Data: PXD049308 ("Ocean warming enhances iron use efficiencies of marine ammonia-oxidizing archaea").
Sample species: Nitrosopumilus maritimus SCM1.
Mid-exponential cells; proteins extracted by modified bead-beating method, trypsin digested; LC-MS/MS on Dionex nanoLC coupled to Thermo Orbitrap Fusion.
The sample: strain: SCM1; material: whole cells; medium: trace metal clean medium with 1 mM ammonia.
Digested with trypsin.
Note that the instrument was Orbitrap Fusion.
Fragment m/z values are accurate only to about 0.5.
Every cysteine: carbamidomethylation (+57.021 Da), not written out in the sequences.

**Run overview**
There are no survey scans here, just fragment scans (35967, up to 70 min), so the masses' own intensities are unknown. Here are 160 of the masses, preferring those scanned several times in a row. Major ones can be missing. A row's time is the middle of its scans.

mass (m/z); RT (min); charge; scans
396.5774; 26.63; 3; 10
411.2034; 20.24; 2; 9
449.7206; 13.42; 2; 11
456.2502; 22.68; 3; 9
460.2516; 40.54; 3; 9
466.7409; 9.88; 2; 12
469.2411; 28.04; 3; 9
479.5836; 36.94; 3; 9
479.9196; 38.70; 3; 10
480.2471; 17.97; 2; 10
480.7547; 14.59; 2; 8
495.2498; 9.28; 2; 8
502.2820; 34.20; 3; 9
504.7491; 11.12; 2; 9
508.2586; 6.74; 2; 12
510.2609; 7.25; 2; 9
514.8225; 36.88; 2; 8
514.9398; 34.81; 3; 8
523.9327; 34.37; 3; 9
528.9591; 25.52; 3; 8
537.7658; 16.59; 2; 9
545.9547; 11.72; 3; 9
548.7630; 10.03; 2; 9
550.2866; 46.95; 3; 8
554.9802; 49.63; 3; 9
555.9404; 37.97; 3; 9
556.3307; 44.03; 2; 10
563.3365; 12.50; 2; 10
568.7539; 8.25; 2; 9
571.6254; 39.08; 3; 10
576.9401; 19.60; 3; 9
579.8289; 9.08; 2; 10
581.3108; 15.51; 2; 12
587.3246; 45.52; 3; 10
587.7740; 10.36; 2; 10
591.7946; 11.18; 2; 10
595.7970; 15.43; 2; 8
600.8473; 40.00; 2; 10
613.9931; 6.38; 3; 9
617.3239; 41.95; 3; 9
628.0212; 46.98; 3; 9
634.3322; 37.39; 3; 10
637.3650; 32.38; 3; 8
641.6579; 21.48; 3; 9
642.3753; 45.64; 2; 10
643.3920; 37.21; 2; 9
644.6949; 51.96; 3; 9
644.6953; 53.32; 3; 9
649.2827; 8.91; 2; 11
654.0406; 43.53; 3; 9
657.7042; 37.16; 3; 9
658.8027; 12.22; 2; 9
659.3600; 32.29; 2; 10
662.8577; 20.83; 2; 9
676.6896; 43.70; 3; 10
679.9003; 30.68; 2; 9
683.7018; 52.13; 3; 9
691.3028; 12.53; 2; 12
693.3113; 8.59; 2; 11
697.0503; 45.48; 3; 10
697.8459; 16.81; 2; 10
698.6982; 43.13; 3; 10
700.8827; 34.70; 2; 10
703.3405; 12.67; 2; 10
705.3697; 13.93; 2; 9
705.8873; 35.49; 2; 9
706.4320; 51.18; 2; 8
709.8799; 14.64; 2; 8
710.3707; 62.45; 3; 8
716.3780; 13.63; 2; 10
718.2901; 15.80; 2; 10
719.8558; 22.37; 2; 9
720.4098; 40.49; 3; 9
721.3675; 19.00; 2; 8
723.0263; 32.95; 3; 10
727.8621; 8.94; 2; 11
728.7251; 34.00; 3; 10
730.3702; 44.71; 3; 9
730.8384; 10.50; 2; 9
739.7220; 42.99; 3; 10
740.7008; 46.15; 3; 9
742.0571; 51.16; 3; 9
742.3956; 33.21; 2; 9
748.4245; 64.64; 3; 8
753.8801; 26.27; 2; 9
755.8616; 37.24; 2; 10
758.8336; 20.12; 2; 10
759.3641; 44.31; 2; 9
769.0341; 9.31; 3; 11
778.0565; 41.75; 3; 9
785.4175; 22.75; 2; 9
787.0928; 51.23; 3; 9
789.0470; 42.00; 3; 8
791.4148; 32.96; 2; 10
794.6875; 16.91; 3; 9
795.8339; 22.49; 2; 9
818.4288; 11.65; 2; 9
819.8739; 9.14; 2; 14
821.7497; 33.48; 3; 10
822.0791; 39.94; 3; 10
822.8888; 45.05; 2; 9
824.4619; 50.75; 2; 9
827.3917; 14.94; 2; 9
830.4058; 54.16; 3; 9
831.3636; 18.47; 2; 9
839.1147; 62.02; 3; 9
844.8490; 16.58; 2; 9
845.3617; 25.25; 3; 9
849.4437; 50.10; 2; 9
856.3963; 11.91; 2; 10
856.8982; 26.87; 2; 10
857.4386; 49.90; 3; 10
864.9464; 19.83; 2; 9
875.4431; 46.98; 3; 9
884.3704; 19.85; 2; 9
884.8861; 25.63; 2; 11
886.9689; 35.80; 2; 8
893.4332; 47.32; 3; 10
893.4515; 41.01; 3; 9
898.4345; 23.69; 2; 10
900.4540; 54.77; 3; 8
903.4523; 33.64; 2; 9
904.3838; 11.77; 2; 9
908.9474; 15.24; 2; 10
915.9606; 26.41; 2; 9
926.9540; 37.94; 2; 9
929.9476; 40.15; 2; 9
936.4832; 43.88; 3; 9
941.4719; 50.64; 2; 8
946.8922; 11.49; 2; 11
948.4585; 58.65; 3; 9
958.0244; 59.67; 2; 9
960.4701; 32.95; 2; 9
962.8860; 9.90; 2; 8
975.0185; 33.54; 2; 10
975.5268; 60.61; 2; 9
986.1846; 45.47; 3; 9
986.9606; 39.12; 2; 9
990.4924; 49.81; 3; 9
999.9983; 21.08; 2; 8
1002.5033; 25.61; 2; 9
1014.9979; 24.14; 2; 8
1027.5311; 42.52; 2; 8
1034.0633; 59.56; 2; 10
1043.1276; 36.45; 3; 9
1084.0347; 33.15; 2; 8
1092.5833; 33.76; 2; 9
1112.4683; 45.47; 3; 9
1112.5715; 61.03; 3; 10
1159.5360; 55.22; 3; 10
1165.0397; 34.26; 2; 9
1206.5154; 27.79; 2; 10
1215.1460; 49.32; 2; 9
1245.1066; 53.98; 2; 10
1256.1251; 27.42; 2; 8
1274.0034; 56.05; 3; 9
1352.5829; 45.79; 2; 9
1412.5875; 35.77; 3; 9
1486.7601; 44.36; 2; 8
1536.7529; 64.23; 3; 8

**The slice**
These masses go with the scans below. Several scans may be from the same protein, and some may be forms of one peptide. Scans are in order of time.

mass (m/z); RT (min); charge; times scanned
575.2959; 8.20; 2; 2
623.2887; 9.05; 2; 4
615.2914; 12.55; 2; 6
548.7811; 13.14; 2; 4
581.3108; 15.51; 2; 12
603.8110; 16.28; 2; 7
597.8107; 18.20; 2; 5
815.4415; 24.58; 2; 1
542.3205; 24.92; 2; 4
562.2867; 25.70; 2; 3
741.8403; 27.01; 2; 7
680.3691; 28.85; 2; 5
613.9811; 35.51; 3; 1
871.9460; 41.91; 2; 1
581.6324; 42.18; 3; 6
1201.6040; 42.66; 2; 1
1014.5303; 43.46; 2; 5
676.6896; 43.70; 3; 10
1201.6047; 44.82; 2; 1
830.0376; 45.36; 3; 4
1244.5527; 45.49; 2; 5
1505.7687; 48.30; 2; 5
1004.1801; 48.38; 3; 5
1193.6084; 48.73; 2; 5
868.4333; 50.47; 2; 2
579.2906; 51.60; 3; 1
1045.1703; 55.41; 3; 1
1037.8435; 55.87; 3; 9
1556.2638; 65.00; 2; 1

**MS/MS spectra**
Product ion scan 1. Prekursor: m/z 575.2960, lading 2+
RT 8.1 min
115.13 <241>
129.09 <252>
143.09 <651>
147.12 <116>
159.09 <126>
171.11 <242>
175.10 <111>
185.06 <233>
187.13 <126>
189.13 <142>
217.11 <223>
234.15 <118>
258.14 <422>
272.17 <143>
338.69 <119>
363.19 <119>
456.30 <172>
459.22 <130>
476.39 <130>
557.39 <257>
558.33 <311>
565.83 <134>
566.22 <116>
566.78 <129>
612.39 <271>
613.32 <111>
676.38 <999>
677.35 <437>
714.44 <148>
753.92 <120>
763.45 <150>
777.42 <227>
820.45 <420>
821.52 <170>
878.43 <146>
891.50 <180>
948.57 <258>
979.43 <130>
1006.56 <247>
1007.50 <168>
Top hit: GITTTPVDM[+15.9949]AK
Conf.: very high
Protein: A-type ATP synthase subunit A (atpA, A9A2R0)
Fragment matches: 129.09 = y1-H2O+, 143.09 = a2+, 147.12 = y1+, 171.11 = b2+, 272.17 = b3+, 338.69 = y6++, 456.30 = b5-H2O+, 566.22 = prec-H2O++, 676.38 = y6+, 677.35 = y6+ isotope, 777.42 = y7+, 878.43 = y8+, 979.43 = y9+

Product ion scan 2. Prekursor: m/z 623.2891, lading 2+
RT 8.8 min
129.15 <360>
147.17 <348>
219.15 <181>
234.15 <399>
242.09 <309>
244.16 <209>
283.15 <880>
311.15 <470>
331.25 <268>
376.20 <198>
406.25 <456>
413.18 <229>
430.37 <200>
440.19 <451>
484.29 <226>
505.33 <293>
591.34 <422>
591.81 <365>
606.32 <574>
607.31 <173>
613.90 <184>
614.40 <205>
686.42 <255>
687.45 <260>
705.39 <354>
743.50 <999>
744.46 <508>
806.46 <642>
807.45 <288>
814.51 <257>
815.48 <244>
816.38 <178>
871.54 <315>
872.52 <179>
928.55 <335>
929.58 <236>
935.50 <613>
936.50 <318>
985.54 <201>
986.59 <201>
Top hit: M[+15.9949]YETVTVGDSK
Conf.: very high
Protein: A-type ATP synthase subunit A (atpA, A9A2R0)
Fragment matches: 129.15 = y1-H2O+, 147.17 = y1+, 234.15 = y2+, 244.16 = y5-H2O++, 283.15 = a2+, 311.15 = b2+, 331.25 = y3-H2O+, 406.25 = y4+, 440.19 = b3+, 505.33 = y5+, 606.32 = y6+, 607.31 = y6+ isotope, 614.40 = prec-H2O++, 687.45 = y7-H2O+, 705.39 = y7+, 806.46 = y8+, 807.45 = y8+ isotope, 935.50 = y9+, 936.50 = y9+ isotope

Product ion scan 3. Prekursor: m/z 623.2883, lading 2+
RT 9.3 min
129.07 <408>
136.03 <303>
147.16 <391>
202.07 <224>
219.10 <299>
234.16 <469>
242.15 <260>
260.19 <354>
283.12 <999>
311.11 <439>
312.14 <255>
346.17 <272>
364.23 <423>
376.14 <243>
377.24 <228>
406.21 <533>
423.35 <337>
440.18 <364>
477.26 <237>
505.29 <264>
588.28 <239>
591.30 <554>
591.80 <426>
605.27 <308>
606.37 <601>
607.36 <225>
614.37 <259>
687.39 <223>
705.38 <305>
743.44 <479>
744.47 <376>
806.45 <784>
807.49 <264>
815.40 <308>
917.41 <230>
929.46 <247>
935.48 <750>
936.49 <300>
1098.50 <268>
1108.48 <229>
Same precursor as scan 2 and at about the same time. The peaks in common include that scan's y1+, y2+, y4+, y5+, y6+, y7+, y8+ and y9+.
Top hit: M[+15.9949]YETVTVGDSK
Conf.: very high
Protein: A-type ATP synthase subunit A (atpA, A9A2R0)
Fragment matches: 129.07 = y1-H2O+, 136.03 = Imm-Y, 147.16 = y1+, 234.16 = y2+, 283.12 = a2+, 311.11 = b2+, 406.21 = y4+, 440.18 = b3+, 505.29 = y5+, 588.28 = y6-H2O+, 606.37 = y6+, 607.36 = y6+ isotope, 614.37 = prec-H2O++, 687.39 = y7-H2O+, 705.38 = y7+, 806.45 = y8+, 807.49 = y8+ isotope, 917.41 = y9-H2O+, 935.48 = y9+, 936.49 = y9+ isotope, 1098.50 = y10+

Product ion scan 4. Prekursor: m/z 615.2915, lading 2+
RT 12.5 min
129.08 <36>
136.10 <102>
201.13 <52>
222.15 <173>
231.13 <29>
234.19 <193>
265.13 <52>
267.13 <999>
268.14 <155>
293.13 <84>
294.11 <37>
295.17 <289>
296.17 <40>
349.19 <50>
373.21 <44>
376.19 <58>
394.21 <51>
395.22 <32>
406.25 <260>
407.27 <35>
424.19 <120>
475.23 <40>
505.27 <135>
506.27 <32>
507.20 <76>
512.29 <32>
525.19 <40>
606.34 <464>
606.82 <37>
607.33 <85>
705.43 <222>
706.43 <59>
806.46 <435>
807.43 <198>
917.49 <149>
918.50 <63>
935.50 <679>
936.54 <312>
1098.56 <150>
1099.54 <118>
Relative to scan 3, the neutral mass is about 15.99 Da lighter. Shared peaks include scan 3's y2+, y4+, y5+, y7+, y8+, y9+ and y10+. Moved by the same mass: that scan's b2+ to 295.17, b3+ to 424.19.
Top hit: MYETVTVGDSK
Conf.: very high
Protein: A-type ATP synthase subunit A (atpA, A9A2R0)
Fragment matches: 129.08 = y1-H2O+, 136.10 = Imm-Y, 234.19 = y2+, 267.13 = a2+, 295.17 = b2+, 349.19 = y3+, 406.25 = y4+, 407.27 = y4+ isotope, 424.19 = b3+, 505.27 = y5+, 506.27 = y5+ isotope, 507.20 = b4-H2O+, 525.19 = b4+, 705.43 = y7+, 706.43 = y7+ isotope, 806.46 = y8+, 807.43 = y8+ isotope, 917.49 = y9-H2O+, 935.50 = y9+, 936.54 = y9+ isotope, 1098.56 = y10+, 1099.54 = y10+ isotope

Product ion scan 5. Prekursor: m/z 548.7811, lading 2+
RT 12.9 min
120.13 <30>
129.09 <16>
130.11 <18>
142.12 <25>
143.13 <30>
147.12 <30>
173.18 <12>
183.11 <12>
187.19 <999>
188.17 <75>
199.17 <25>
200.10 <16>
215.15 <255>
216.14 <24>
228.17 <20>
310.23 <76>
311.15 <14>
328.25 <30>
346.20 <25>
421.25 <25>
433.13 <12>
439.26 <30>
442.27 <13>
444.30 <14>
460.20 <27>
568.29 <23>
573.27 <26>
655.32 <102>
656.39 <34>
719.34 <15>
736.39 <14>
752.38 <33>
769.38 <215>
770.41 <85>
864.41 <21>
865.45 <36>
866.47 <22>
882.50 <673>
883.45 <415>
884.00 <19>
Top hit: TILNSEEYK
Conf.: very high
Protein: Carbamoyl-phosphate synthase L chain ATP-binding (Nmar_0273, A9A341)
Fragment matches: 129.09 = y1-H2O+, 147.12 = y1+, 187.19 = a2+, 215.15 = b2+, 328.25 = b3+, 421.25 = y3-H2O+, 439.26 = y3+, 442.27 = b4+, 568.29 = y4+, 655.32 = y5+, 656.39 = y5+ isotope, 752.38 = y6-NH3+, 769.38 = y6+, 864.41 = y7-H2O+, 865.45 = y7-NH3+, 866.47 = y7-NH3+ isotope, 882.50 = y7+, 883.45 = y7+ isotope

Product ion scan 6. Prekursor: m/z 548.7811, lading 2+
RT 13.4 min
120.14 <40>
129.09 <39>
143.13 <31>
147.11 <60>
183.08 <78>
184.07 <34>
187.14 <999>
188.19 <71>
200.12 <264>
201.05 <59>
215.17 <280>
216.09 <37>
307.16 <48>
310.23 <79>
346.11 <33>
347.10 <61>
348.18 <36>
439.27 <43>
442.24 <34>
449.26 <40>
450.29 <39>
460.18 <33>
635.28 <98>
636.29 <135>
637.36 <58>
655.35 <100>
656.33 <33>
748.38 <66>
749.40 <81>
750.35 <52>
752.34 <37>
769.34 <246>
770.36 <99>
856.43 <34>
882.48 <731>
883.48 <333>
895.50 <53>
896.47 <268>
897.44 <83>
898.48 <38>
The same precursor as scan 5 and at about the same time. Shared peaks include scan 5's b2+, b4+, y1+, y3+, y5+, y6+ and y7+.
Top hit: TILNSEEYK
Conf.: very high
Protein: Carbamoyl-phosphate synthase L chain ATP-binding (Nmar_0273, A9A341)
Fragment matches: 129.09 = y1-H2O+, 147.11 = y1+, 187.14 = a2+, 215.17 = b2+, 439.27 = y3+, 442.24 = b4+, 655.35 = y5+, 656.33 = y5+ isotope, 752.34 = y6-NH3+, 769.34 = y6+, 882.48 = y7+, 883.48 = y7+ isotope

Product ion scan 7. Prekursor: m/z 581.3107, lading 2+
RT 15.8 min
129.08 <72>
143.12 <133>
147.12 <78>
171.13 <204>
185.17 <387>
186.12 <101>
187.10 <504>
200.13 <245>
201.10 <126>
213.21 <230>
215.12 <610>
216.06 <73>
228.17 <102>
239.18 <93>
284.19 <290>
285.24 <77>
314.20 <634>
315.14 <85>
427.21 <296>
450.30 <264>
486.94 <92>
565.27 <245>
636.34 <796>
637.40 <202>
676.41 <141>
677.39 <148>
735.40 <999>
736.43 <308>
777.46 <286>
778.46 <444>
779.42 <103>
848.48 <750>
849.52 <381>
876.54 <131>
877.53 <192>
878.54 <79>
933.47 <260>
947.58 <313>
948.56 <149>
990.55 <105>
Top hit: DVVLVADSTSR
Conf.: very high
Protein: A-type ATP synthase subunit A (atpA, A9A2R0)
Fragment matches: 187.10 = a2+, 215.12 = b2+, 314.20 = b3+, 427.21 = b4+, 450.30 = y4+, 565.27 = y5+, 636.34 = y6+, 637.40 = y6+ isotope, 735.40 = y7+, 736.43 = y7+ isotope, 848.48 = y8+, 849.52 = y8+ isotope, 947.58 = y9+, 948.56 = y9+ isotope

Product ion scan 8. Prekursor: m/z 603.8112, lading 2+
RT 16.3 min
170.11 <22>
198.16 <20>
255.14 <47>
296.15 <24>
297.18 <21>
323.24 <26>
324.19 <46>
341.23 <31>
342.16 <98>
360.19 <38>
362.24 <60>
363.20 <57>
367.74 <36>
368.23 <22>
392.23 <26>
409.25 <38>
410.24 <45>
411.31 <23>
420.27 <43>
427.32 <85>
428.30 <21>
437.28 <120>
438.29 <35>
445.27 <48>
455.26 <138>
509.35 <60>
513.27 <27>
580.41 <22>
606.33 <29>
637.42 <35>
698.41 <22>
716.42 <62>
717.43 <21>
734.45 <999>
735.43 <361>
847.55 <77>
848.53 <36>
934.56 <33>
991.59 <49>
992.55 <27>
Top hit: GGTGSIPGAFGTGK
Conf.: very high
Protein: A-type ATP synthase subunit A (atpA, A9A2R0)
Fragment matches: 198.16 = b3-H2O+, 255.14 = b4-H2O+, 342.16 = b5-H2O+, 360.19 = b5+, 362.24 = y4+, 367.74 = y8++, 445.27 = a6+, 455.26 = b6-H2O+, 509.35 = y5+, 580.41 = y6+, 637.42 = y7+, 698.41 = b9+, 716.42 = y8-H2O+, 734.45 = y8+, 735.43 = y8+ isotope, 847.55 = y9+, 848.53 = y9+ isotope, 934.56 = y10+, 991.59 = y11+, 992.55 = y11+ isotope

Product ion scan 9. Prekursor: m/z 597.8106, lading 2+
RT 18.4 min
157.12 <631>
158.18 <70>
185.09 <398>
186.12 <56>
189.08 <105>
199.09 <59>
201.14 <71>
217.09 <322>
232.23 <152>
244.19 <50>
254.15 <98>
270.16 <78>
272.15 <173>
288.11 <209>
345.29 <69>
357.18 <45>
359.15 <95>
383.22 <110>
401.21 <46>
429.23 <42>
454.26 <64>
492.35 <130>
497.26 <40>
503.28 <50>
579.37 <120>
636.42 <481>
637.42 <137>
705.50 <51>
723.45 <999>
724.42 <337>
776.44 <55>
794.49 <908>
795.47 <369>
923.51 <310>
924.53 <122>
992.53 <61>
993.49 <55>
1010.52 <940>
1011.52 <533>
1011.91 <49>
Top hit: ALSEASGSFIGR
Conf.: very high
Protein: A-type ATP synthase subunit A (atpA, A9A2R0)
Fragment matches: 157.12 = a2+ or y1-H2O+, 185.09 = b2+, 232.23 = y2+, 244.19 = a3+, 254.15 = b3-H2O+, 272.15 = b3+, 345.29 = y3+, 383.22 = b4-H2O+, 401.21 = b4+, 454.26 = b5-H2O+, 492.35 = y4+, 579.37 = y5+, 636.42 = y6+, 637.42 = y6+ isotope, 705.50 = y7-H2O+, 723.45 = y7+, 724.42 = y7+ isotope, 776.44 = y8-H2O+, 794.49 = y8+, 795.47 = y8+ isotope, 923.51 = y9+, 924.53 = y9+ isotope, 1010.52 = y10+, 1011.52 = y10+ isotope

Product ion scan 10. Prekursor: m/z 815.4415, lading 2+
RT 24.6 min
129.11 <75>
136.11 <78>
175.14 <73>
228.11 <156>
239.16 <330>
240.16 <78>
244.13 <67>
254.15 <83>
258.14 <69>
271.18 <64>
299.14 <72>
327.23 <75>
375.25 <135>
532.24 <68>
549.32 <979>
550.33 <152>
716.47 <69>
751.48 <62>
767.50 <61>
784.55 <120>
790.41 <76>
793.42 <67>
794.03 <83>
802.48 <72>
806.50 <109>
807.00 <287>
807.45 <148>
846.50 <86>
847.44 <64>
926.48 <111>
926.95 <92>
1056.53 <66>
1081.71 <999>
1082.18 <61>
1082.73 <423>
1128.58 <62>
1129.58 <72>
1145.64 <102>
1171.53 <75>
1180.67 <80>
Top hit: NRYDPTVPLLTGQR
Conf.: high
Protein: A-type ATP synthase subunit A (atpA, A9A2R0)
Fragment matches: 136.11 = Imm-Y, 175.14 = y1+, 254.15 = b2-NH3+, 271.18 = b2+, 532.24 = b4-NH3+, 549.32 = b4+, 550.33 = b4+ isotope, 767.50 = y7-NH3+, 784.55 = y7+, 806.50 = prec-H2O++, 846.50 = b7+, 926.48 = b8-NH3+, 1056.53 = b9+, 1081.71 = y10+

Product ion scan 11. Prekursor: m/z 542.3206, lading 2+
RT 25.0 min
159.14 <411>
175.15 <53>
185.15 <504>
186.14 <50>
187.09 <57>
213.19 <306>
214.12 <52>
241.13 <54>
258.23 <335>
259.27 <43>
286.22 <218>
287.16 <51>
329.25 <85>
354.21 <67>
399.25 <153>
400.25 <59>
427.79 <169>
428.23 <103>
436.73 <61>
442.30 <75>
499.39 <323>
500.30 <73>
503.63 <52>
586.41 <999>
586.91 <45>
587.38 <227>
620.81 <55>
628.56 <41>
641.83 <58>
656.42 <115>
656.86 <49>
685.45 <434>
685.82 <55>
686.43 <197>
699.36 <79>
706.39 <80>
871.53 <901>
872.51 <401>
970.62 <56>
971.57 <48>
Top hit: IVWVSGPAVR
Conf.: very high
Protein: A-type ATP synthase subunit A (atpA, A9A2R0)
Fragment matches: 159.14 = Imm-W, 175.15 = y1+, 185.15 = a2+, 213.19 = b2+, 399.25 = b3+, 442.30 = y4+, 499.39 = y5+, 500.30 = y5+ isotope, 586.41 = y6+, 685.45 = y7+, 871.53 = y8+, 872.51 = y8+ isotope, 970.62 = y9+

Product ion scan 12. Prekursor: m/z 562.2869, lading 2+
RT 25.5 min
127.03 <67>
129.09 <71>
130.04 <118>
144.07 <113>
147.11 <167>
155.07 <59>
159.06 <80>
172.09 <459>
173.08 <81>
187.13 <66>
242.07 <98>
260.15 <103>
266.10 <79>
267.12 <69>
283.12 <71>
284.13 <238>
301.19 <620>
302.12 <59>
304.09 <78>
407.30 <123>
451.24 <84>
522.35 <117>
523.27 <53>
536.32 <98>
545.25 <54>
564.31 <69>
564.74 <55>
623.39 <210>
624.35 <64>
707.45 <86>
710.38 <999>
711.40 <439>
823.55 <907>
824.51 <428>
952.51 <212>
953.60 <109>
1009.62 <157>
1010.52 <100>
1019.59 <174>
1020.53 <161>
Top hit: NGELSTDFLK
Conf.: very high
Protein: Carbamoyl-phosphate synthase L chain ATP-binding (Nmar_0273, A9A341)
Fragment matches: 129.09 = y1-H2O+, 130.04 = y1-NH3+, 144.07 = a2+, 147.11 = y1+, 155.07 = b2-NH3+, 172.09 = b2+, 260.15 = y2+, 283.12 = b3-H2O+, 284.13 = b3-NH3+, 301.19 = b3+, 407.30 = y3+, 522.35 = y4+, 523.27 = y4+ isotope, 623.39 = y5+, 624.35 = y5+ isotope, 710.38 = y6+, 711.40 = y6+ isotope, 823.55 = y7+, 824.51 = y7+ isotope, 952.51 = y8+, 953.60 = y8+ isotope, 1009.62 = y9+, 1010.52 = y9+ isotope

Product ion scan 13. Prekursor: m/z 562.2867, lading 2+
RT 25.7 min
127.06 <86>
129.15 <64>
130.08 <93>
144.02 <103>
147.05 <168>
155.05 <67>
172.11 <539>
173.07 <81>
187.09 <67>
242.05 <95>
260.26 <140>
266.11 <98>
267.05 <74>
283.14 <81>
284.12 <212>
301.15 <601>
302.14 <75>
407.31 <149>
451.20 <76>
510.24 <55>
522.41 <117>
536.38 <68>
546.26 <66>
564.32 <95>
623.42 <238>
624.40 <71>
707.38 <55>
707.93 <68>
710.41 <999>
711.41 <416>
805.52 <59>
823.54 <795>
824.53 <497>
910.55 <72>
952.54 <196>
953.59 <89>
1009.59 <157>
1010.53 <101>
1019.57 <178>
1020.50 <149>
The same precursor as scan 12 and at about the same time. Shared peaks include that scan's y2+, y3+, y4+, y5+, y6+, y7+, y8+ and y9+.
Top hit: NGELSTDFLK
Conf.: very high
Protein: Carbamoyl-phosphate synthase L chain ATP-binding (Nmar_0273, A9A341)
Fragment matches: 129.15 = y1-H2O+, 130.08 = y1-NH3+, 144.02 = a2+, 147.05 = y1+, 155.05 = b2-NH3+, 172.11 = b2+, 260.26 = y2+, 283.14 = b3-H2O+, 284.12 = b3-NH3+, 301.15 = b3+, 407.31 = y3+, 522.41 = y4+, 623.42 = y5+, 624.40 = y5+ isotope, 710.41 = y6+, 711.41 = y6+ isotope, 805.52 = y7-H2O+, 823.54 = y7+, 824.53 = y7+ isotope, 952.54 = y8+, 953.59 = y8+ isotope, 1009.59 = y9+, 1010.53 = y9+ isotope

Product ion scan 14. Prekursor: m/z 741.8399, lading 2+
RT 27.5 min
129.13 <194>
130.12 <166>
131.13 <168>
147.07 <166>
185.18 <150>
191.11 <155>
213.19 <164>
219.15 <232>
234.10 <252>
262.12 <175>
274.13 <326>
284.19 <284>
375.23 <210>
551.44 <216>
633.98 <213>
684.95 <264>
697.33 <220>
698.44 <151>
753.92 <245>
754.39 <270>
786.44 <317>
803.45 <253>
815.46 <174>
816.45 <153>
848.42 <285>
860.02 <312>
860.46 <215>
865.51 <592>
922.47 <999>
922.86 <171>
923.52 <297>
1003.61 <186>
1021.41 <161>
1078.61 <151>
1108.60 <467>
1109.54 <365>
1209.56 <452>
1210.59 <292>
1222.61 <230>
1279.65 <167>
Top hit: LCTWGPTFEESR
Conf.: very high
Protein: Carbamoyl-phosphate synthase L chain ATP-binding (Nmar_0273, A9A341)
Fragment matches: 262.12 = y2+, 274.13 = b2+, 375.23 = b3+, 697.33 = b6-H2O+, 816.45 = b7+, 848.42 = y7-NH3+, 865.51 = y7+, 922.47 = y8+, 1108.60 = y9+, 1109.54 = y9+ isotope, 1209.56 = y10+, 1210.59 = y10+ isotope

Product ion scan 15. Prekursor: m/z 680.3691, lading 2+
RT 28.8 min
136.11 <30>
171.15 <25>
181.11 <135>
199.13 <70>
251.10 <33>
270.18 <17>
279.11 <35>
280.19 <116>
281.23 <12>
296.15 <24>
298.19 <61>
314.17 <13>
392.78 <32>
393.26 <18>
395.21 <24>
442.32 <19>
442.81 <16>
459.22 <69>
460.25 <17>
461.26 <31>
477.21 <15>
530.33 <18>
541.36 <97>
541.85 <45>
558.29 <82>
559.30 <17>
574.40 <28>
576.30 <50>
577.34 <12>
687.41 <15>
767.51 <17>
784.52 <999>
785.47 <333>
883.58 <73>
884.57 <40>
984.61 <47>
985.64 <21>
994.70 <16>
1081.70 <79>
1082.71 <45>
Against scan 10, the neutral mass is about 270.14 Da lighter. The peaks in common include that scan's y7+ and y10+. Moved by the same mass: that scan's b4+ to 279.11 (b2+ here), b7+ to 576.30 (b5+ here).
Top hit: YDPTVPLLTGQR
Conf.: very high
Protein: A-type ATP synthase subunit A (atpA, A9A2R0)
Fragment matches: 251.10 = a2+, 279.11 = b2+, 392.78 = y7++, 459.22 = b4-H2O+, 460.25 = b4-H2O+ isotope, 461.26 = y4+, 477.21 = b4+, 541.36 = y10++, 558.29 = b5-H2O+, 559.30 = b5-H2O+ isotope, 574.40 = y5+, 576.30 = b5+, 577.34 = b5+ isotope, 784.52 = y7+, 785.47 = y7+ isotope, 883.58 = y8+, 884.57 = y8+ isotope, 984.61 = y9+, 985.64 = y9+ isotope, 1081.70 = y10+, 1082.71 = y10+ isotope

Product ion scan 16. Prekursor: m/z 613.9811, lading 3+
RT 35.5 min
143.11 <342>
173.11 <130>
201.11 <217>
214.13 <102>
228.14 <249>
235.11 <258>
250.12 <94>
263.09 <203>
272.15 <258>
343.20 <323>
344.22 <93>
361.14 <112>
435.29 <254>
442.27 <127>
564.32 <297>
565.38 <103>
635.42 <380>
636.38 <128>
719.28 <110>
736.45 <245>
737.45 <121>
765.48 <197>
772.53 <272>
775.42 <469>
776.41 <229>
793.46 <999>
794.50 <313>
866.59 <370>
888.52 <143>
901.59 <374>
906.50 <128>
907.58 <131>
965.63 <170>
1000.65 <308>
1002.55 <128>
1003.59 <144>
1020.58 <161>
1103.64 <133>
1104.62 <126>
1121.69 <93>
Top hit: AAEAVNYTNLGTAEFLR
Conf.: very high
Protein: Carbamoyl-phosphate synthase L chain ATP-binding (Nmar_0273, A9A341)
Fragment matches: 143.11 = b2+, 272.15 = b3+, 343.20 = b4+, 435.29 = y3+, 442.27 = b5+, 564.32 = y4+, 565.38 = y4+ isotope, 635.42 = y5+, 636.38 = y5+ isotope, 719.28 = b7+, 736.45 = y6+, 737.45 = y6+ isotope, 775.42 = y7-H2O+, 793.46 = y7+, 794.50 = y7+ isotope, 888.52 = y8-H2O+, 906.50 = y8+, 1002.55 = y9-H2O+, 1003.59 = y9-NH3+, 1020.58 = y9+, 1103.64 = y10-H2O+, 1121.69 = y10+

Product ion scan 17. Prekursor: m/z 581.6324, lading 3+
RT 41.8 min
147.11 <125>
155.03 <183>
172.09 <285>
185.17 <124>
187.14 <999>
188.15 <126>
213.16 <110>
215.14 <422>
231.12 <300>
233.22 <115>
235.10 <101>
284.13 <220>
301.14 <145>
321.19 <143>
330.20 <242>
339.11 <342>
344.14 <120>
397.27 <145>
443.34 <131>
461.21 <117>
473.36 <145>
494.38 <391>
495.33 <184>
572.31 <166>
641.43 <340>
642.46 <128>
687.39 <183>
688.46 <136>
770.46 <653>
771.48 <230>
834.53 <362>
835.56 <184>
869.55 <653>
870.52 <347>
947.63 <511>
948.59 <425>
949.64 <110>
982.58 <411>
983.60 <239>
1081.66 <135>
Top hit: GNEMTEVLVEFPHLK
Conf.: very high
Protein: A-type ATP synthase subunit A (atpA, A9A2R0)
Fragment matches: 147.11 = y1+, 155.03 = b2-NH3+, 172.09 = b2+, 284.13 = b3-NH3+, 301.14 = b3+, 321.19 = y5++, 397.27 = y3+, 494.38 = y4+, 641.43 = y5+, 642.46 = y5+ isotope, 770.46 = y6+, 771.48 = y6+ isotope, 834.53 = y14-H2O++, 869.55 = y7+, 870.52 = y7+ isotope, 982.58 = y8+, 983.60 = y8+ isotope, 1081.66 = y9+

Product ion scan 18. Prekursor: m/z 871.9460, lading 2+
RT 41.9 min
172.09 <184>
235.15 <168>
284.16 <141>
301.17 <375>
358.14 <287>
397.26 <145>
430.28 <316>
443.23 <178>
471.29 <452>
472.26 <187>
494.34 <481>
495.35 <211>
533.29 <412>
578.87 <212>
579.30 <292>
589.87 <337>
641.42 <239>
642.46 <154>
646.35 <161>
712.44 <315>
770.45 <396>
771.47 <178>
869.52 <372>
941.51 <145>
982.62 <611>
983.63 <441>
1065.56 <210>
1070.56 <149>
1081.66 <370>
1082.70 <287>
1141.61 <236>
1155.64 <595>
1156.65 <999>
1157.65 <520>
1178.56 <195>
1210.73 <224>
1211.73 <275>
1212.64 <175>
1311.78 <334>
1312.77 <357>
Same neutral mass as scan 17, at another charge and at about the same time. The peaks in common include that scan's b3+, y3+, y4+, y5+, y6+, y7+, y8+ and y9+.
Top hit: GNEMTEVLVEFPHLK
Conf.: very high
Protein: A-type ATP synthase subunit A (atpA, A9A2R0)
Fragment matches: 172.09 = b2+, 284.16 = b3-NH3+, 301.17 = b3+, 397.26 = y3+, 494.34 = y4+, 495.35 = y4+ isotope, 533.29 = b5+, 641.42 = y5+, 770.45 = y6+, 771.47 = y6+ isotope, 869.52 = y7+, 982.62 = y8+, 983.63 = y8+ isotope, 1081.66 = y9+, 1082.70 = y9+ isotope, 1210.73 = y10+, 1311.78 = y11+

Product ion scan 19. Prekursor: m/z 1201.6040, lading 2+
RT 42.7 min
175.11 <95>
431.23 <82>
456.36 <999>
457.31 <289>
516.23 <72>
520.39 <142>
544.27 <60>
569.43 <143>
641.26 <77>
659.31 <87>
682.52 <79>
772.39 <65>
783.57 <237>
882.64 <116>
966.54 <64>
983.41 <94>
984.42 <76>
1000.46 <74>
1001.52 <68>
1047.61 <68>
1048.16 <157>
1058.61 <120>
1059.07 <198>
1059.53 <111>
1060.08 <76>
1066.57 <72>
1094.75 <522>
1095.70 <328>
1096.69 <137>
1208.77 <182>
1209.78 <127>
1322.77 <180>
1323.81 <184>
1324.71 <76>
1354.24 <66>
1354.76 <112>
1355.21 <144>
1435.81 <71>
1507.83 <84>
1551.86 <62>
Top hit: MLTALNDM[+15.9949]YVQGVETSIPLYK
Conf.: low
Runners-up: M[+15.9949]LTALNDMYVQGVETSIPLYK (very low)
Protein: Carbamoyl-phosphate synthase L chain ATP-binding (Nmar_0273, A9A341), if the peptide is right
Fragment matches (top candidate): 520.39 = y4+, 1435.81 = b13-NH3+

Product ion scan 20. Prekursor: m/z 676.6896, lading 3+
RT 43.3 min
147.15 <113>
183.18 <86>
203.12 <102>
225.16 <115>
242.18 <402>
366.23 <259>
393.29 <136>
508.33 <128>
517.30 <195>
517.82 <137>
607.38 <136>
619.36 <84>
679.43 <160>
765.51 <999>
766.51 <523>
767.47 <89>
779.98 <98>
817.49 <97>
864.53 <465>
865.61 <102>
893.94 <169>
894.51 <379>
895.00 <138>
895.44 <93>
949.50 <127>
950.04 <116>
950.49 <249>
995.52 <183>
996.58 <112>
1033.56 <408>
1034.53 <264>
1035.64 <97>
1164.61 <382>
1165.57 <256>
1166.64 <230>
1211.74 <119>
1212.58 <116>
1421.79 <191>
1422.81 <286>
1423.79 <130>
Top hit: LQVEHPISEMVSGLDFVK
Conf.: very high
Protein: Carbamoyl-phosphate synthase L chain ATP-binding (Nmar_0273, A9A341)
Fragment matches: 147.15 = y1+, 225.16 = b2-NH3+, 242.18 = b2+, 393.29 = y3+, 508.33 = y4+, 517.30 = b9++, 607.38 = b5+, 765.51 = y7+, 766.51 = y7+ isotope, 779.98 = y14++, 817.49 = b7+, 864.53 = y8+, 865.61 = y8+ isotope, 893.94 = y16++, 995.52 = y9+, 996.58 = y9+ isotope, 1033.56 = b9+, 1034.53 = b9+ isotope, 1164.61 = b10+, 1165.57 = b10+ isotope, 1211.74 = y11+, 1421.79 = y13+

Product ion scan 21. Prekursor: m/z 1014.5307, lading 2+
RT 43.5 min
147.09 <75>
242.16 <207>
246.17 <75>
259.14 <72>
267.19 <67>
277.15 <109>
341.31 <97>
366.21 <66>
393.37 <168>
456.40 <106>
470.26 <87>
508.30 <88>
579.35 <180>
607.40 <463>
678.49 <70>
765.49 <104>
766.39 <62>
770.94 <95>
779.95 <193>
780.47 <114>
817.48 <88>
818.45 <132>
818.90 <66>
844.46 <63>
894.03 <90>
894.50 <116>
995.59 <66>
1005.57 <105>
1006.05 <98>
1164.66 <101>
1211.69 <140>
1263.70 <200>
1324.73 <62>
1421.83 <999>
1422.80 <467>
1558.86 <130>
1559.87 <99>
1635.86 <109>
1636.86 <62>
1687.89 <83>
The same neutral mass as scan 20, in a different charge state and at about the same time. Recurring here: that scan's y3+, y4+, y7+, y9+, y11+, y13+, y14++ and y16++.
Top hit: LQVEHPISEMVSGLDFVK
Conf.: very high
Protein: Carbamoyl-phosphate synthase L chain ATP-binding (Nmar_0273, A9A341)
Fragment matches: 147.09 = y1+, 242.16 = b2+, 246.17 = y2+, 341.31 = b3+, 393.37 = y3+, 470.26 = b4+, 508.30 = y4+, 579.35 = a5+, 607.40 = b5+, 678.49 = y6+, 765.49 = y7+, 766.39 = y7+ isotope, 770.94 = y14-H2O++, 779.95 = y14++, 817.48 = b7+, 818.45 = b15++, 844.46 = y15++, 894.03 = y16++, 995.59 = y9+, 1164.66 = b10+, 1211.69 = y11+, 1263.70 = b11+, 1324.73 = y12+, 1421.83 = y13+, 1422.80 = y13+ isotope, 1558.86 = y14+, 1559.87 = y14+ isotope, 1635.86 = b15+, 1636.86 = b15+ isotope, 1687.89 = y15+

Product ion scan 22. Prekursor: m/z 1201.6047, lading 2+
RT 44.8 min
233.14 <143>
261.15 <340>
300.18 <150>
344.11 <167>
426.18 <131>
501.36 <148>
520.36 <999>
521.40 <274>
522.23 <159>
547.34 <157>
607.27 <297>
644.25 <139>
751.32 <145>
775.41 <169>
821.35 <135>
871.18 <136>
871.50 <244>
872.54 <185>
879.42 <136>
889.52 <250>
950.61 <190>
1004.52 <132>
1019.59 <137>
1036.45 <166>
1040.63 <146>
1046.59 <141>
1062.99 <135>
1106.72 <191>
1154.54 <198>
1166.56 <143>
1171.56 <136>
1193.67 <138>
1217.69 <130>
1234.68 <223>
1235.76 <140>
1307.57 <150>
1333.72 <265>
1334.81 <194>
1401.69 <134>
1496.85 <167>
Top hit: M[+15.9949]LTALNDMYVQGVETSIPLYK
Conf.: very high
Protein: Carbamoyl-phosphate synthase L chain ATP-binding (Nmar_0273, A9A341)
Fragment matches: 233.14 = a2+, 261.15 = b2+, 344.11 = b3-H2O+, 520.36 = y4+, 521.40 = y4+ isotope, 775.41 = b7+, 889.52 = b8-NH3+, 950.61 = y8+, 1106.72 = y10+, 1217.69 = y11-NH3+, 1234.68 = y11+, 1235.76 = y11+ isotope, 1333.72 = y12+, 1334.81 = y12+ isotope, 1496.85 = y13+

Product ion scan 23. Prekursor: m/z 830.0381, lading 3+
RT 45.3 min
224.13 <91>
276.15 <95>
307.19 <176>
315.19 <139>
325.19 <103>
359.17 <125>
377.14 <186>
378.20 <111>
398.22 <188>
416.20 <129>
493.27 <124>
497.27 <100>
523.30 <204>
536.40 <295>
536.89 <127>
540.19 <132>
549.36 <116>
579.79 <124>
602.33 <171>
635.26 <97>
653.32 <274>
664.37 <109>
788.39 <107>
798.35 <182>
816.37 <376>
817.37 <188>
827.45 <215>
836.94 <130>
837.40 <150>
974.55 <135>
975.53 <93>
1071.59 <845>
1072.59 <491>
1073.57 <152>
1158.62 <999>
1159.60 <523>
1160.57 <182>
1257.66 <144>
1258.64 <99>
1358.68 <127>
Top hit: CDTYLYPGCTVSPFYDSLMAK
Conf.: very high
Protein: Carbamoyl-phosphate synthase L chain ATP-binding (Nmar_0273, A9A341)
Fragment matches: 276.15 = b2+, 359.17 = b3-H2O+, 377.14 = b3+, 536.40 = y9++, 540.19 = b4+, 549.36 = y5+, 579.79 = y10++, 635.26 = b5-H2O+, 653.32 = b5+, 664.37 = y6+, 788.39 = y14++ or a6+, 798.35 = b6-H2O+, 816.37 = b6+, 817.37 = b6+ isotope, 827.45 = y7+, 836.94 = y15++, 974.55 = y8+, 975.53 = y8+ isotope, 1071.59 = y9+, 1072.59 = y9+ isotope, 1158.62 = y10+, 1159.60 = y10+ isotope, 1257.66 = y11+, 1258.64 = y11+ isotope, 1358.68 = y12+

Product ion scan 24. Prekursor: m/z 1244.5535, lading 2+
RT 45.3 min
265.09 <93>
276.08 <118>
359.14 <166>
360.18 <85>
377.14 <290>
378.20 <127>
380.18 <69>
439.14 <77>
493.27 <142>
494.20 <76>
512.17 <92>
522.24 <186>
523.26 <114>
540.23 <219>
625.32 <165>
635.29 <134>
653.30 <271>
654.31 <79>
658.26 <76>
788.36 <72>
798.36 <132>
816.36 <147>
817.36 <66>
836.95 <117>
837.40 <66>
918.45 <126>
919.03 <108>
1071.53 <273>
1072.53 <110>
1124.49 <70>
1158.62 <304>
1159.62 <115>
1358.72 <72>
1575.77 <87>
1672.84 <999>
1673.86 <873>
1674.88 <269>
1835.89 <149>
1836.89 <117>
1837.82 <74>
The same neutral mass as scan 23, at another charge and at about the same time. Shared peaks include that scan's b3+, b4+, b5+, b6+, y9+, y10+, y12+ and y15++.
Top hit: CDTYLYPGCTVSPFYDSLMAK
Conf.: high
Protein: Carbamoyl-phosphate synthase L chain ATP-binding (Nmar_0273, A9A341)
Fragment matches: 276.08 = b2+, 359.14 = b3-H2O+, 377.14 = b3+, 512.17 = a4+, 522.24 = b4-H2O+, 540.23 = b4+, 625.32 = a5+, 635.29 = b5-H2O+, 653.30 = b5+, 654.31 = b5+ isotope, 798.36 = b6-H2O+, 816.36 = b6+, 817.36 = b6+ isotope, 836.95 = y15++, 918.45 = y16++, 1071.53 = y9+, 1072.53 = y9+ isotope, 1158.62 = y10+, 1159.62 = y10+ isotope, 1358.72 = y12+, 1575.77 = y14+, 1672.84 = y15+, 1673.86 = y15+ isotope, 1835.89 = y16+, 1836.89 = y16+ isotope

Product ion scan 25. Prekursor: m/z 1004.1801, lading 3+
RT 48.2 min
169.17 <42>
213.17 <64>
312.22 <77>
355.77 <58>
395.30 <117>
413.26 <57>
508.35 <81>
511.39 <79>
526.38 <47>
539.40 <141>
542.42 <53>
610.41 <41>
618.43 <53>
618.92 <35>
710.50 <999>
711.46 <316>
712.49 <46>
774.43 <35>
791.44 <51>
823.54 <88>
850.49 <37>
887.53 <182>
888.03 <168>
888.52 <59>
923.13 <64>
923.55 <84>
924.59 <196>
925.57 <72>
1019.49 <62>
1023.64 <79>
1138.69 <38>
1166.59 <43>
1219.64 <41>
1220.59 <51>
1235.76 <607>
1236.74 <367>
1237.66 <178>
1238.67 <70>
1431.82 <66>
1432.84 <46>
Top hit: INAEDTFLDFAPSTGPVPDVTIPAGPNVR
Conf.: high
Protein: Carbamoyl-phosphate synthase L chain ATP-binding (Nmar_0273, A9A341)
Fragment matches: 355.77 = y7++, 542.42 = y5+, 618.43 = y12++, 710.50 = y7+, 711.46 = y7+ isotope, 774.43 = b7-NH3+, 791.44 = b7+, 823.54 = y8+, 887.53 = y18++, 923.13 = y19++, 924.59 = y9+, 925.57 = y9+ isotope, 1019.49 = b9+, 1023.64 = y10+, 1138.69 = y11+, 1166.59 = b10+, 1219.64 = b11-H2O+, 1220.59 = b11-NH3+, 1235.76 = y12+, 1236.74 = y12+ isotope, 1431.82 = y14+, 1432.84 = y14+ isotope

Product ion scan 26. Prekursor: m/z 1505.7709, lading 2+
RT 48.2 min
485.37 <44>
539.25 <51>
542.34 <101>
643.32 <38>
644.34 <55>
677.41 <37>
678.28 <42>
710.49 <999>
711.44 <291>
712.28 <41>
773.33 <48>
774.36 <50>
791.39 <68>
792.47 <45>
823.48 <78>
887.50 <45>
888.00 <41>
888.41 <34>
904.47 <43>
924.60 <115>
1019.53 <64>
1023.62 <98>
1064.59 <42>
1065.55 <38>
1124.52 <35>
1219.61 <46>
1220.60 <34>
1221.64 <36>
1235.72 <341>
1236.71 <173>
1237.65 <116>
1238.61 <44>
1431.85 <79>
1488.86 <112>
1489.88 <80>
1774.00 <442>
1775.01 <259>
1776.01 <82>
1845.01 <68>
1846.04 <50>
The same neutral mass as scan 25, at another charge and at about the same time. Recurring here: that scan's b9+, y5+, y7+, y8+, y9+, y10+, y12+ and y14+.
Top hit: INAEDTFLDFAPSTGPVPDVTIPAGPNVR
Conf.: very high
Protein: Carbamoyl-phosphate synthase L chain ATP-binding (Nmar_0273, A9A341)
Fragment matches: 485.37 = y4+, 542.34 = y5+, 644.34 = b6+, 710.49 = y7+, 711.44 = y7+ isotope, 773.33 = b7-H2O+, 774.36 = b7-NH3+, 791.39 = b7+, 792.47 = b7+ isotope, 823.48 = y8+, 887.50 = b8-NH3+, 904.47 = b8+, 924.60 = y9+, 1019.53 = b9+, 1023.62 = y10+, 1219.61 = b11-H2O+, 1235.72 = y12+, 1236.71 = y12+ isotope, 1237.65 = b11+, 1238.61 = b11+ isotope, 1431.85 = y14+, 1488.86 = y15+, 1489.88 = y15+ isotope, 1774.00 = y18+, 1775.01 = y18+ isotope, 1845.01 = y19+, 1846.04 = y19+ isotope

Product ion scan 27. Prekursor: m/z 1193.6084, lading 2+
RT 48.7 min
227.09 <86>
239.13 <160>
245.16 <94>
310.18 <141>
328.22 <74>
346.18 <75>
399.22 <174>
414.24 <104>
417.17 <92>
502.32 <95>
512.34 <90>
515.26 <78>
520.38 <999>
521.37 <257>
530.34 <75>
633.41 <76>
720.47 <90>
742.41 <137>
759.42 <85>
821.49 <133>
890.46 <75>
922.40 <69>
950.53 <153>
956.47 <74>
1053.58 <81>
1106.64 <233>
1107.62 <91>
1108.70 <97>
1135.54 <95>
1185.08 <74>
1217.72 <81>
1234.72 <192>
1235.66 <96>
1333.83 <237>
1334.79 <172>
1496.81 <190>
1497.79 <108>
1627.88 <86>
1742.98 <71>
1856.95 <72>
Relative to scan 22, this peptide measures about 15.99 Da lighter. Recurring here: that scan's y4+, y8+, y10+, y11+, y12+ and y13+. Shifted by that mass: that scan's b2+ to 245.16, b7+ to 759.42.
Top hit: MLTALNDMYVQGVETSIPLYK
Conf.: very high
Protein: Carbamoyl-phosphate synthase L chain ATP-binding (Nmar_0273, A9A341)
Fragment matches: 227.09 = b2-H2O+, 245.16 = b2+, 310.18 = y2+, 328.22 = b3-H2O+, 346.18 = b3+, 399.22 = b4-H2O+, 417.17 = b4+, 502.32 = a5+ or y4-H2O+, 512.34 = b5-H2O+, 520.38 = y4+, 521.37 = y4+ isotope, 530.34 = b5+, 633.41 = y5+, 720.47 = y6+, 742.41 = b7-NH3+, 759.42 = b7+, 821.49 = y7+, 890.46 = b8+, 950.53 = y8+, 1053.58 = b9+, 1106.64 = y10+, 1107.62 = y10+ isotope, 1135.54 = b10-NH3+, 1217.72 = y11-NH3+, 1234.72 = y11+, 1235.66 = y11+ isotope, 1333.83 = y12+, 1334.79 = y12+ isotope, 1496.81 = y13+, 1497.79 = y13+ isotope, 1627.88 = y14+, 1742.98 = y15+, 1856.95 = y16+

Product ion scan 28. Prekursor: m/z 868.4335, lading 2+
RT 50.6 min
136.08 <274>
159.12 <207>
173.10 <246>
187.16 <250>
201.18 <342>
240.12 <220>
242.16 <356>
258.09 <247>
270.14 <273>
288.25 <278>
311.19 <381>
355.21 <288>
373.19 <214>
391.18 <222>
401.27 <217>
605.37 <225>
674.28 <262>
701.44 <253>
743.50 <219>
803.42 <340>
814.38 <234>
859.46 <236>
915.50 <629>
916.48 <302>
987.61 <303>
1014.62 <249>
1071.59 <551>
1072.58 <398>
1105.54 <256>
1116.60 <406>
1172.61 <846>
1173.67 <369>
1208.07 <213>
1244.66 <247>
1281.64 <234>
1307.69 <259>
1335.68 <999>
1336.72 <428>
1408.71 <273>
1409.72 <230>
Top hit: EASIYTGVTIAEYYR
Conf.: very high
Protein: A-type ATP synthase subunit A (atpA, A9A2R0)
Fragment matches: 136.08 = Imm-Y, 173.10 = a2+, 201.18 = b2+, 270.14 = b3-H2O+, 288.25 = b3+, 373.19 = a4+, 401.27 = b4+, 701.44 = y5+, 803.42 = b8-H2O+, 814.38 = y6+, 859.46 = prec-H2O++, 915.50 = y7+, 916.48 = y7+ isotope, 1014.62 = y8+, 1071.59 = y9+, 1072.58 = y9+ isotope, 1172.61 = y10+, 1173.67 = y10+ isotope, 1335.68 = y11+, 1336.72 = y11+ isotope

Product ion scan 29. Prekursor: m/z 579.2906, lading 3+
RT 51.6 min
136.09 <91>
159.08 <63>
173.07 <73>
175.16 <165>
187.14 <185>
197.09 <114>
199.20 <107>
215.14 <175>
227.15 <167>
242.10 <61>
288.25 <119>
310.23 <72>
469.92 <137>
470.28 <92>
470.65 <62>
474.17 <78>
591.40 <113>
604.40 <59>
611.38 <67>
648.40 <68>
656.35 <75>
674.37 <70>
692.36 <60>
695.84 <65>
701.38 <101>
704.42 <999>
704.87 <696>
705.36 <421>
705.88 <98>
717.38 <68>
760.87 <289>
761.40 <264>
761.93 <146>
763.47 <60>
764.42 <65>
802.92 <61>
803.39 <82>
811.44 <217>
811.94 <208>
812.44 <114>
Top hit: EASIYTGVTIAEYYR
Conf.: low
Protein: A-type ATP synthase subunit A (atpA, A9A2R0), if the peptide is right
Fragment matches: 136.09 = Imm-Y, 173.07 = a2+, 175.16 = y1+, 288.25 = b3+, 701.38 = y5+, 704.42 = b7-H2O+, 803.39 = b8-H2O+

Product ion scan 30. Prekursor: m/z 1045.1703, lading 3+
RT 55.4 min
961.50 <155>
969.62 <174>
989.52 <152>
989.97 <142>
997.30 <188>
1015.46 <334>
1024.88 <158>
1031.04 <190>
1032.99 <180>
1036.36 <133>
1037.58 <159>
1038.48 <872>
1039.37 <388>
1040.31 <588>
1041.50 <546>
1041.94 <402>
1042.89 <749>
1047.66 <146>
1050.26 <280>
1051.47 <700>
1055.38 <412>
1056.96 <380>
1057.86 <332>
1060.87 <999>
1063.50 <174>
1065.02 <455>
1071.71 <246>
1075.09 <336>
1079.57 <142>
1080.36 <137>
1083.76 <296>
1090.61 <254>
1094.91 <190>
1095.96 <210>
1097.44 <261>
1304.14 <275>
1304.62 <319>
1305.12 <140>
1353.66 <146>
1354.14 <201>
Top hit: ISNLVSEGDYDLETVLATTEGEGETVELK plus a sodium ion in place of a proton (+21.982 Da), site not determined
Conf.: very low
Protein: A-type ATP synthase subunit A (atpA, A9A2R0), if the peptide is right
Fragment matches: 961.50 = y9+, 1090.61 = y10+, 1304.14 = y24++, 1353.66 = y25++

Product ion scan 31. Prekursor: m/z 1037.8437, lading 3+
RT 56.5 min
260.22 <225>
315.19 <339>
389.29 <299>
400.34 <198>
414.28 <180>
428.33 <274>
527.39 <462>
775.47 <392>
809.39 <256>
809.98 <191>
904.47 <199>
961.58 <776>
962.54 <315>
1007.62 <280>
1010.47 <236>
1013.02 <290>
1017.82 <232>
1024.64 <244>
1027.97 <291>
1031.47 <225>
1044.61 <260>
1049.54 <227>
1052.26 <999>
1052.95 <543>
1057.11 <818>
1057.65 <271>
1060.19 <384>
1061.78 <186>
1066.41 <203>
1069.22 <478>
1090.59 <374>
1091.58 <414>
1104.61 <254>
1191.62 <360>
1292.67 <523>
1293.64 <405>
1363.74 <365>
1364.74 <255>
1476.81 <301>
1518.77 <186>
Top hit: ISNLVSEGDYDLETVLATTEGEGETVELK
Conf.: very high
Protein: A-type ATP synthase subunit A (atpA, A9A2R0)
Fragment matches: 260.22 = y2+, 315.19 = b3+, 389.29 = y3+, 400.34 = a4+, 428.33 = b4+, 527.39 = b5+, 775.47 = y7+, 809.39 = b15-H2O++, 904.47 = y8+, 961.58 = y9+, 962.54 = y9+ isotope, 1017.82 = y19++, 1090.59 = y10+, 1104.61 = b21++, 1191.62 = y11+, 1292.67 = y12+, 1293.64 = y12+ isotope, 1363.74 = y13+, 1364.74 = y13+ isotope, 1476.81 = y14+, 1518.77 = b14-H2O+

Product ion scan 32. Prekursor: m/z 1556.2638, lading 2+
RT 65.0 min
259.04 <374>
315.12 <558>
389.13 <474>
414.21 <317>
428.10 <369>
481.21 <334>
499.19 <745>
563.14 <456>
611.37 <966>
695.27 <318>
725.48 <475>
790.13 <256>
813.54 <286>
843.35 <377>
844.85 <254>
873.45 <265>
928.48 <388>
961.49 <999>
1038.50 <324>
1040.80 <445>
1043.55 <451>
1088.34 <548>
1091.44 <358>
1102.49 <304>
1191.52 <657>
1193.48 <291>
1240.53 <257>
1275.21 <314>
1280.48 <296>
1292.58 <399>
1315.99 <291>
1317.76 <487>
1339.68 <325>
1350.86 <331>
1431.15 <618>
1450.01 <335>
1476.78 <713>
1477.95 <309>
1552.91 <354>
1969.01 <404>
The same neutral mass as scan 31, at another charge, but 9 min later. Shared peaks include that scan's b3+, b4+, y3+, y9+, y11+, y12+ and y14+.
Top hit: ISNLVSEGDYDLETVLATTEGEGETVELK
Conf.: high
Protein: A-type ATP synthase subunit A (atpA, A9A2R0)
Fragment matches: 315.12 = b3+, 389.13 = y3+, 428.10 = b4+, 961.49 = y9+, 1191.52 = y11+, 1193.48 = b11+, 1240.53 = y23-H2O++, 1292.58 = y12+, 1476.78 = y14+, 1477.95 = y14+ isotope

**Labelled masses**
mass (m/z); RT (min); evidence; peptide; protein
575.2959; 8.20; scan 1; GITTTPVDM[+15.9949]AK; atpA
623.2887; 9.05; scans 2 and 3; M[+15.9949]YETVTVGDSK; atpA
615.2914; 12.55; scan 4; MYETVTVGDSK; atpA
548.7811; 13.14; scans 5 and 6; TILNSEEYK; Carbamoyl-phosphate synthase L chain ATP-binding (A9A341)
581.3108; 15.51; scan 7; DVVLVADSTSR; atpA
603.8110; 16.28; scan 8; GGTGSIPGAFGTGK; atpA
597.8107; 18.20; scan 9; ALSEASGSFIGR; atpA
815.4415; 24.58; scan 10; NRYDPTVPLLTGQR; atpA
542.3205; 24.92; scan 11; IVWVSGPAVR; atpA
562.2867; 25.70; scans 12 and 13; NGELSTDFLK; Carbamoyl-phosphate synthase L chain ATP-binding (A9A341)
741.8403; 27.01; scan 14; LCTWGPTFEESR; Carbamoyl-phosphate synthase L chain ATP-binding (A9A341)
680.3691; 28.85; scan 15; YDPTVPLLTGQR; atpA
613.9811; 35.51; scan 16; AAEAVNYTNLGTAEFLR; Carbamoyl-phosphate synthase L chain ATP-binding (A9A341)
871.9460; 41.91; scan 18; GNEMTEVLVEFPHLK; atpA
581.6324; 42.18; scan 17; GNEMTEVLVEFPHLK; atpA
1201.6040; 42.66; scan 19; MLTALNDM[+15.9949]YVQGVETSIPLYK (only a guess); Carbamoyl-phosphate synthase L chain ATP-binding (A9A341), if the peptide is right
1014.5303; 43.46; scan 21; LQVEHPISEMVSGLDFVK; Carbamoyl-phosphate synthase L chain ATP-binding (A9A341)
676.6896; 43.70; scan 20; LQVEHPISEMVSGLDFVK; Carbamoyl-phosphate synthase L chain ATP-binding (A9A341)
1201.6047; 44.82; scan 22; M[+15.9949]LTALNDMYVQGVETSIPLYK; Carbamoyl-phosphate synthase L chain ATP-binding (A9A341)
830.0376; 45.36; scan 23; CDTYLYPGCTVSPFYDSLMAK; Carbamoyl-phosphate synthase L chain ATP-binding (A9A341)
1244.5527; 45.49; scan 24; CDTYLYPGCTVSPFYDSLMAK; Carbamoyl-phosphate synthase L chain ATP-binding (A9A341)
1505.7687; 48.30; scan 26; INAEDTFLDFAPSTGPVPDVTIPAGPNVR; Carbamoyl-phosphate synthase L chain ATP-binding (A9A341)
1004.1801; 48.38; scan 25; INAEDTFLDFAPSTGPVPDVTIPAGPNVR; Carbamoyl-phosphate synthase L chain ATP-binding (A9A341)
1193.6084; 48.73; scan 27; MLTALNDMYVQGVETSIPLYK; Carbamoyl-phosphate synthase L chain ATP-binding (A9A341)
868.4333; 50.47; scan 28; EASIYTGVTIAEYYR; atpA
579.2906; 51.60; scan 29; EASIYTGVTIAEYYR (uncertain); atpA, if the peptide is right
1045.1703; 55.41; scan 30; ISNLVSEGDYDLETVLATTEGEGETVELK and a sodium ion in place of a proton (+21.982 Da), position not fixed by the fragments (only a guess); atpA, if the peptide is right
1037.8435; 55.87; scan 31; ISNLVSEGDYDLETVLATTEGEGETVELK; atpA
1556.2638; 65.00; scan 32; ISNLVSEGDYDLETVLATTEGEGETVELK; atpA

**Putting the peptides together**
- Scans 1, 2, 3, 4, 7, 8, 9, 10, 11, 15, 17, 18, 28, 31 and 32: 11 peptides of A-type ATP synthase subunit A (atpA, A9A2R0). These scans cover residues 7-16, 25-35, 94-116, 160-188, 203-216, 227-240, 265-279, 306-320 and 325-335 of its 592 residues. Scans 29 and 30 may belong here too.
- Scans 5, 6, 12, 13, 14, 16, 20, 21, 22, 23, 24, 25, 26 and 27: 8 peptides of Carbamoyl-phosphate synthase L chain ATP-binding (Nmar_0273, A9A341). These scans cover residues 262-278, 293-310, 339-400 and 403-442 of its 495 residues. Scan 19 may belong here too.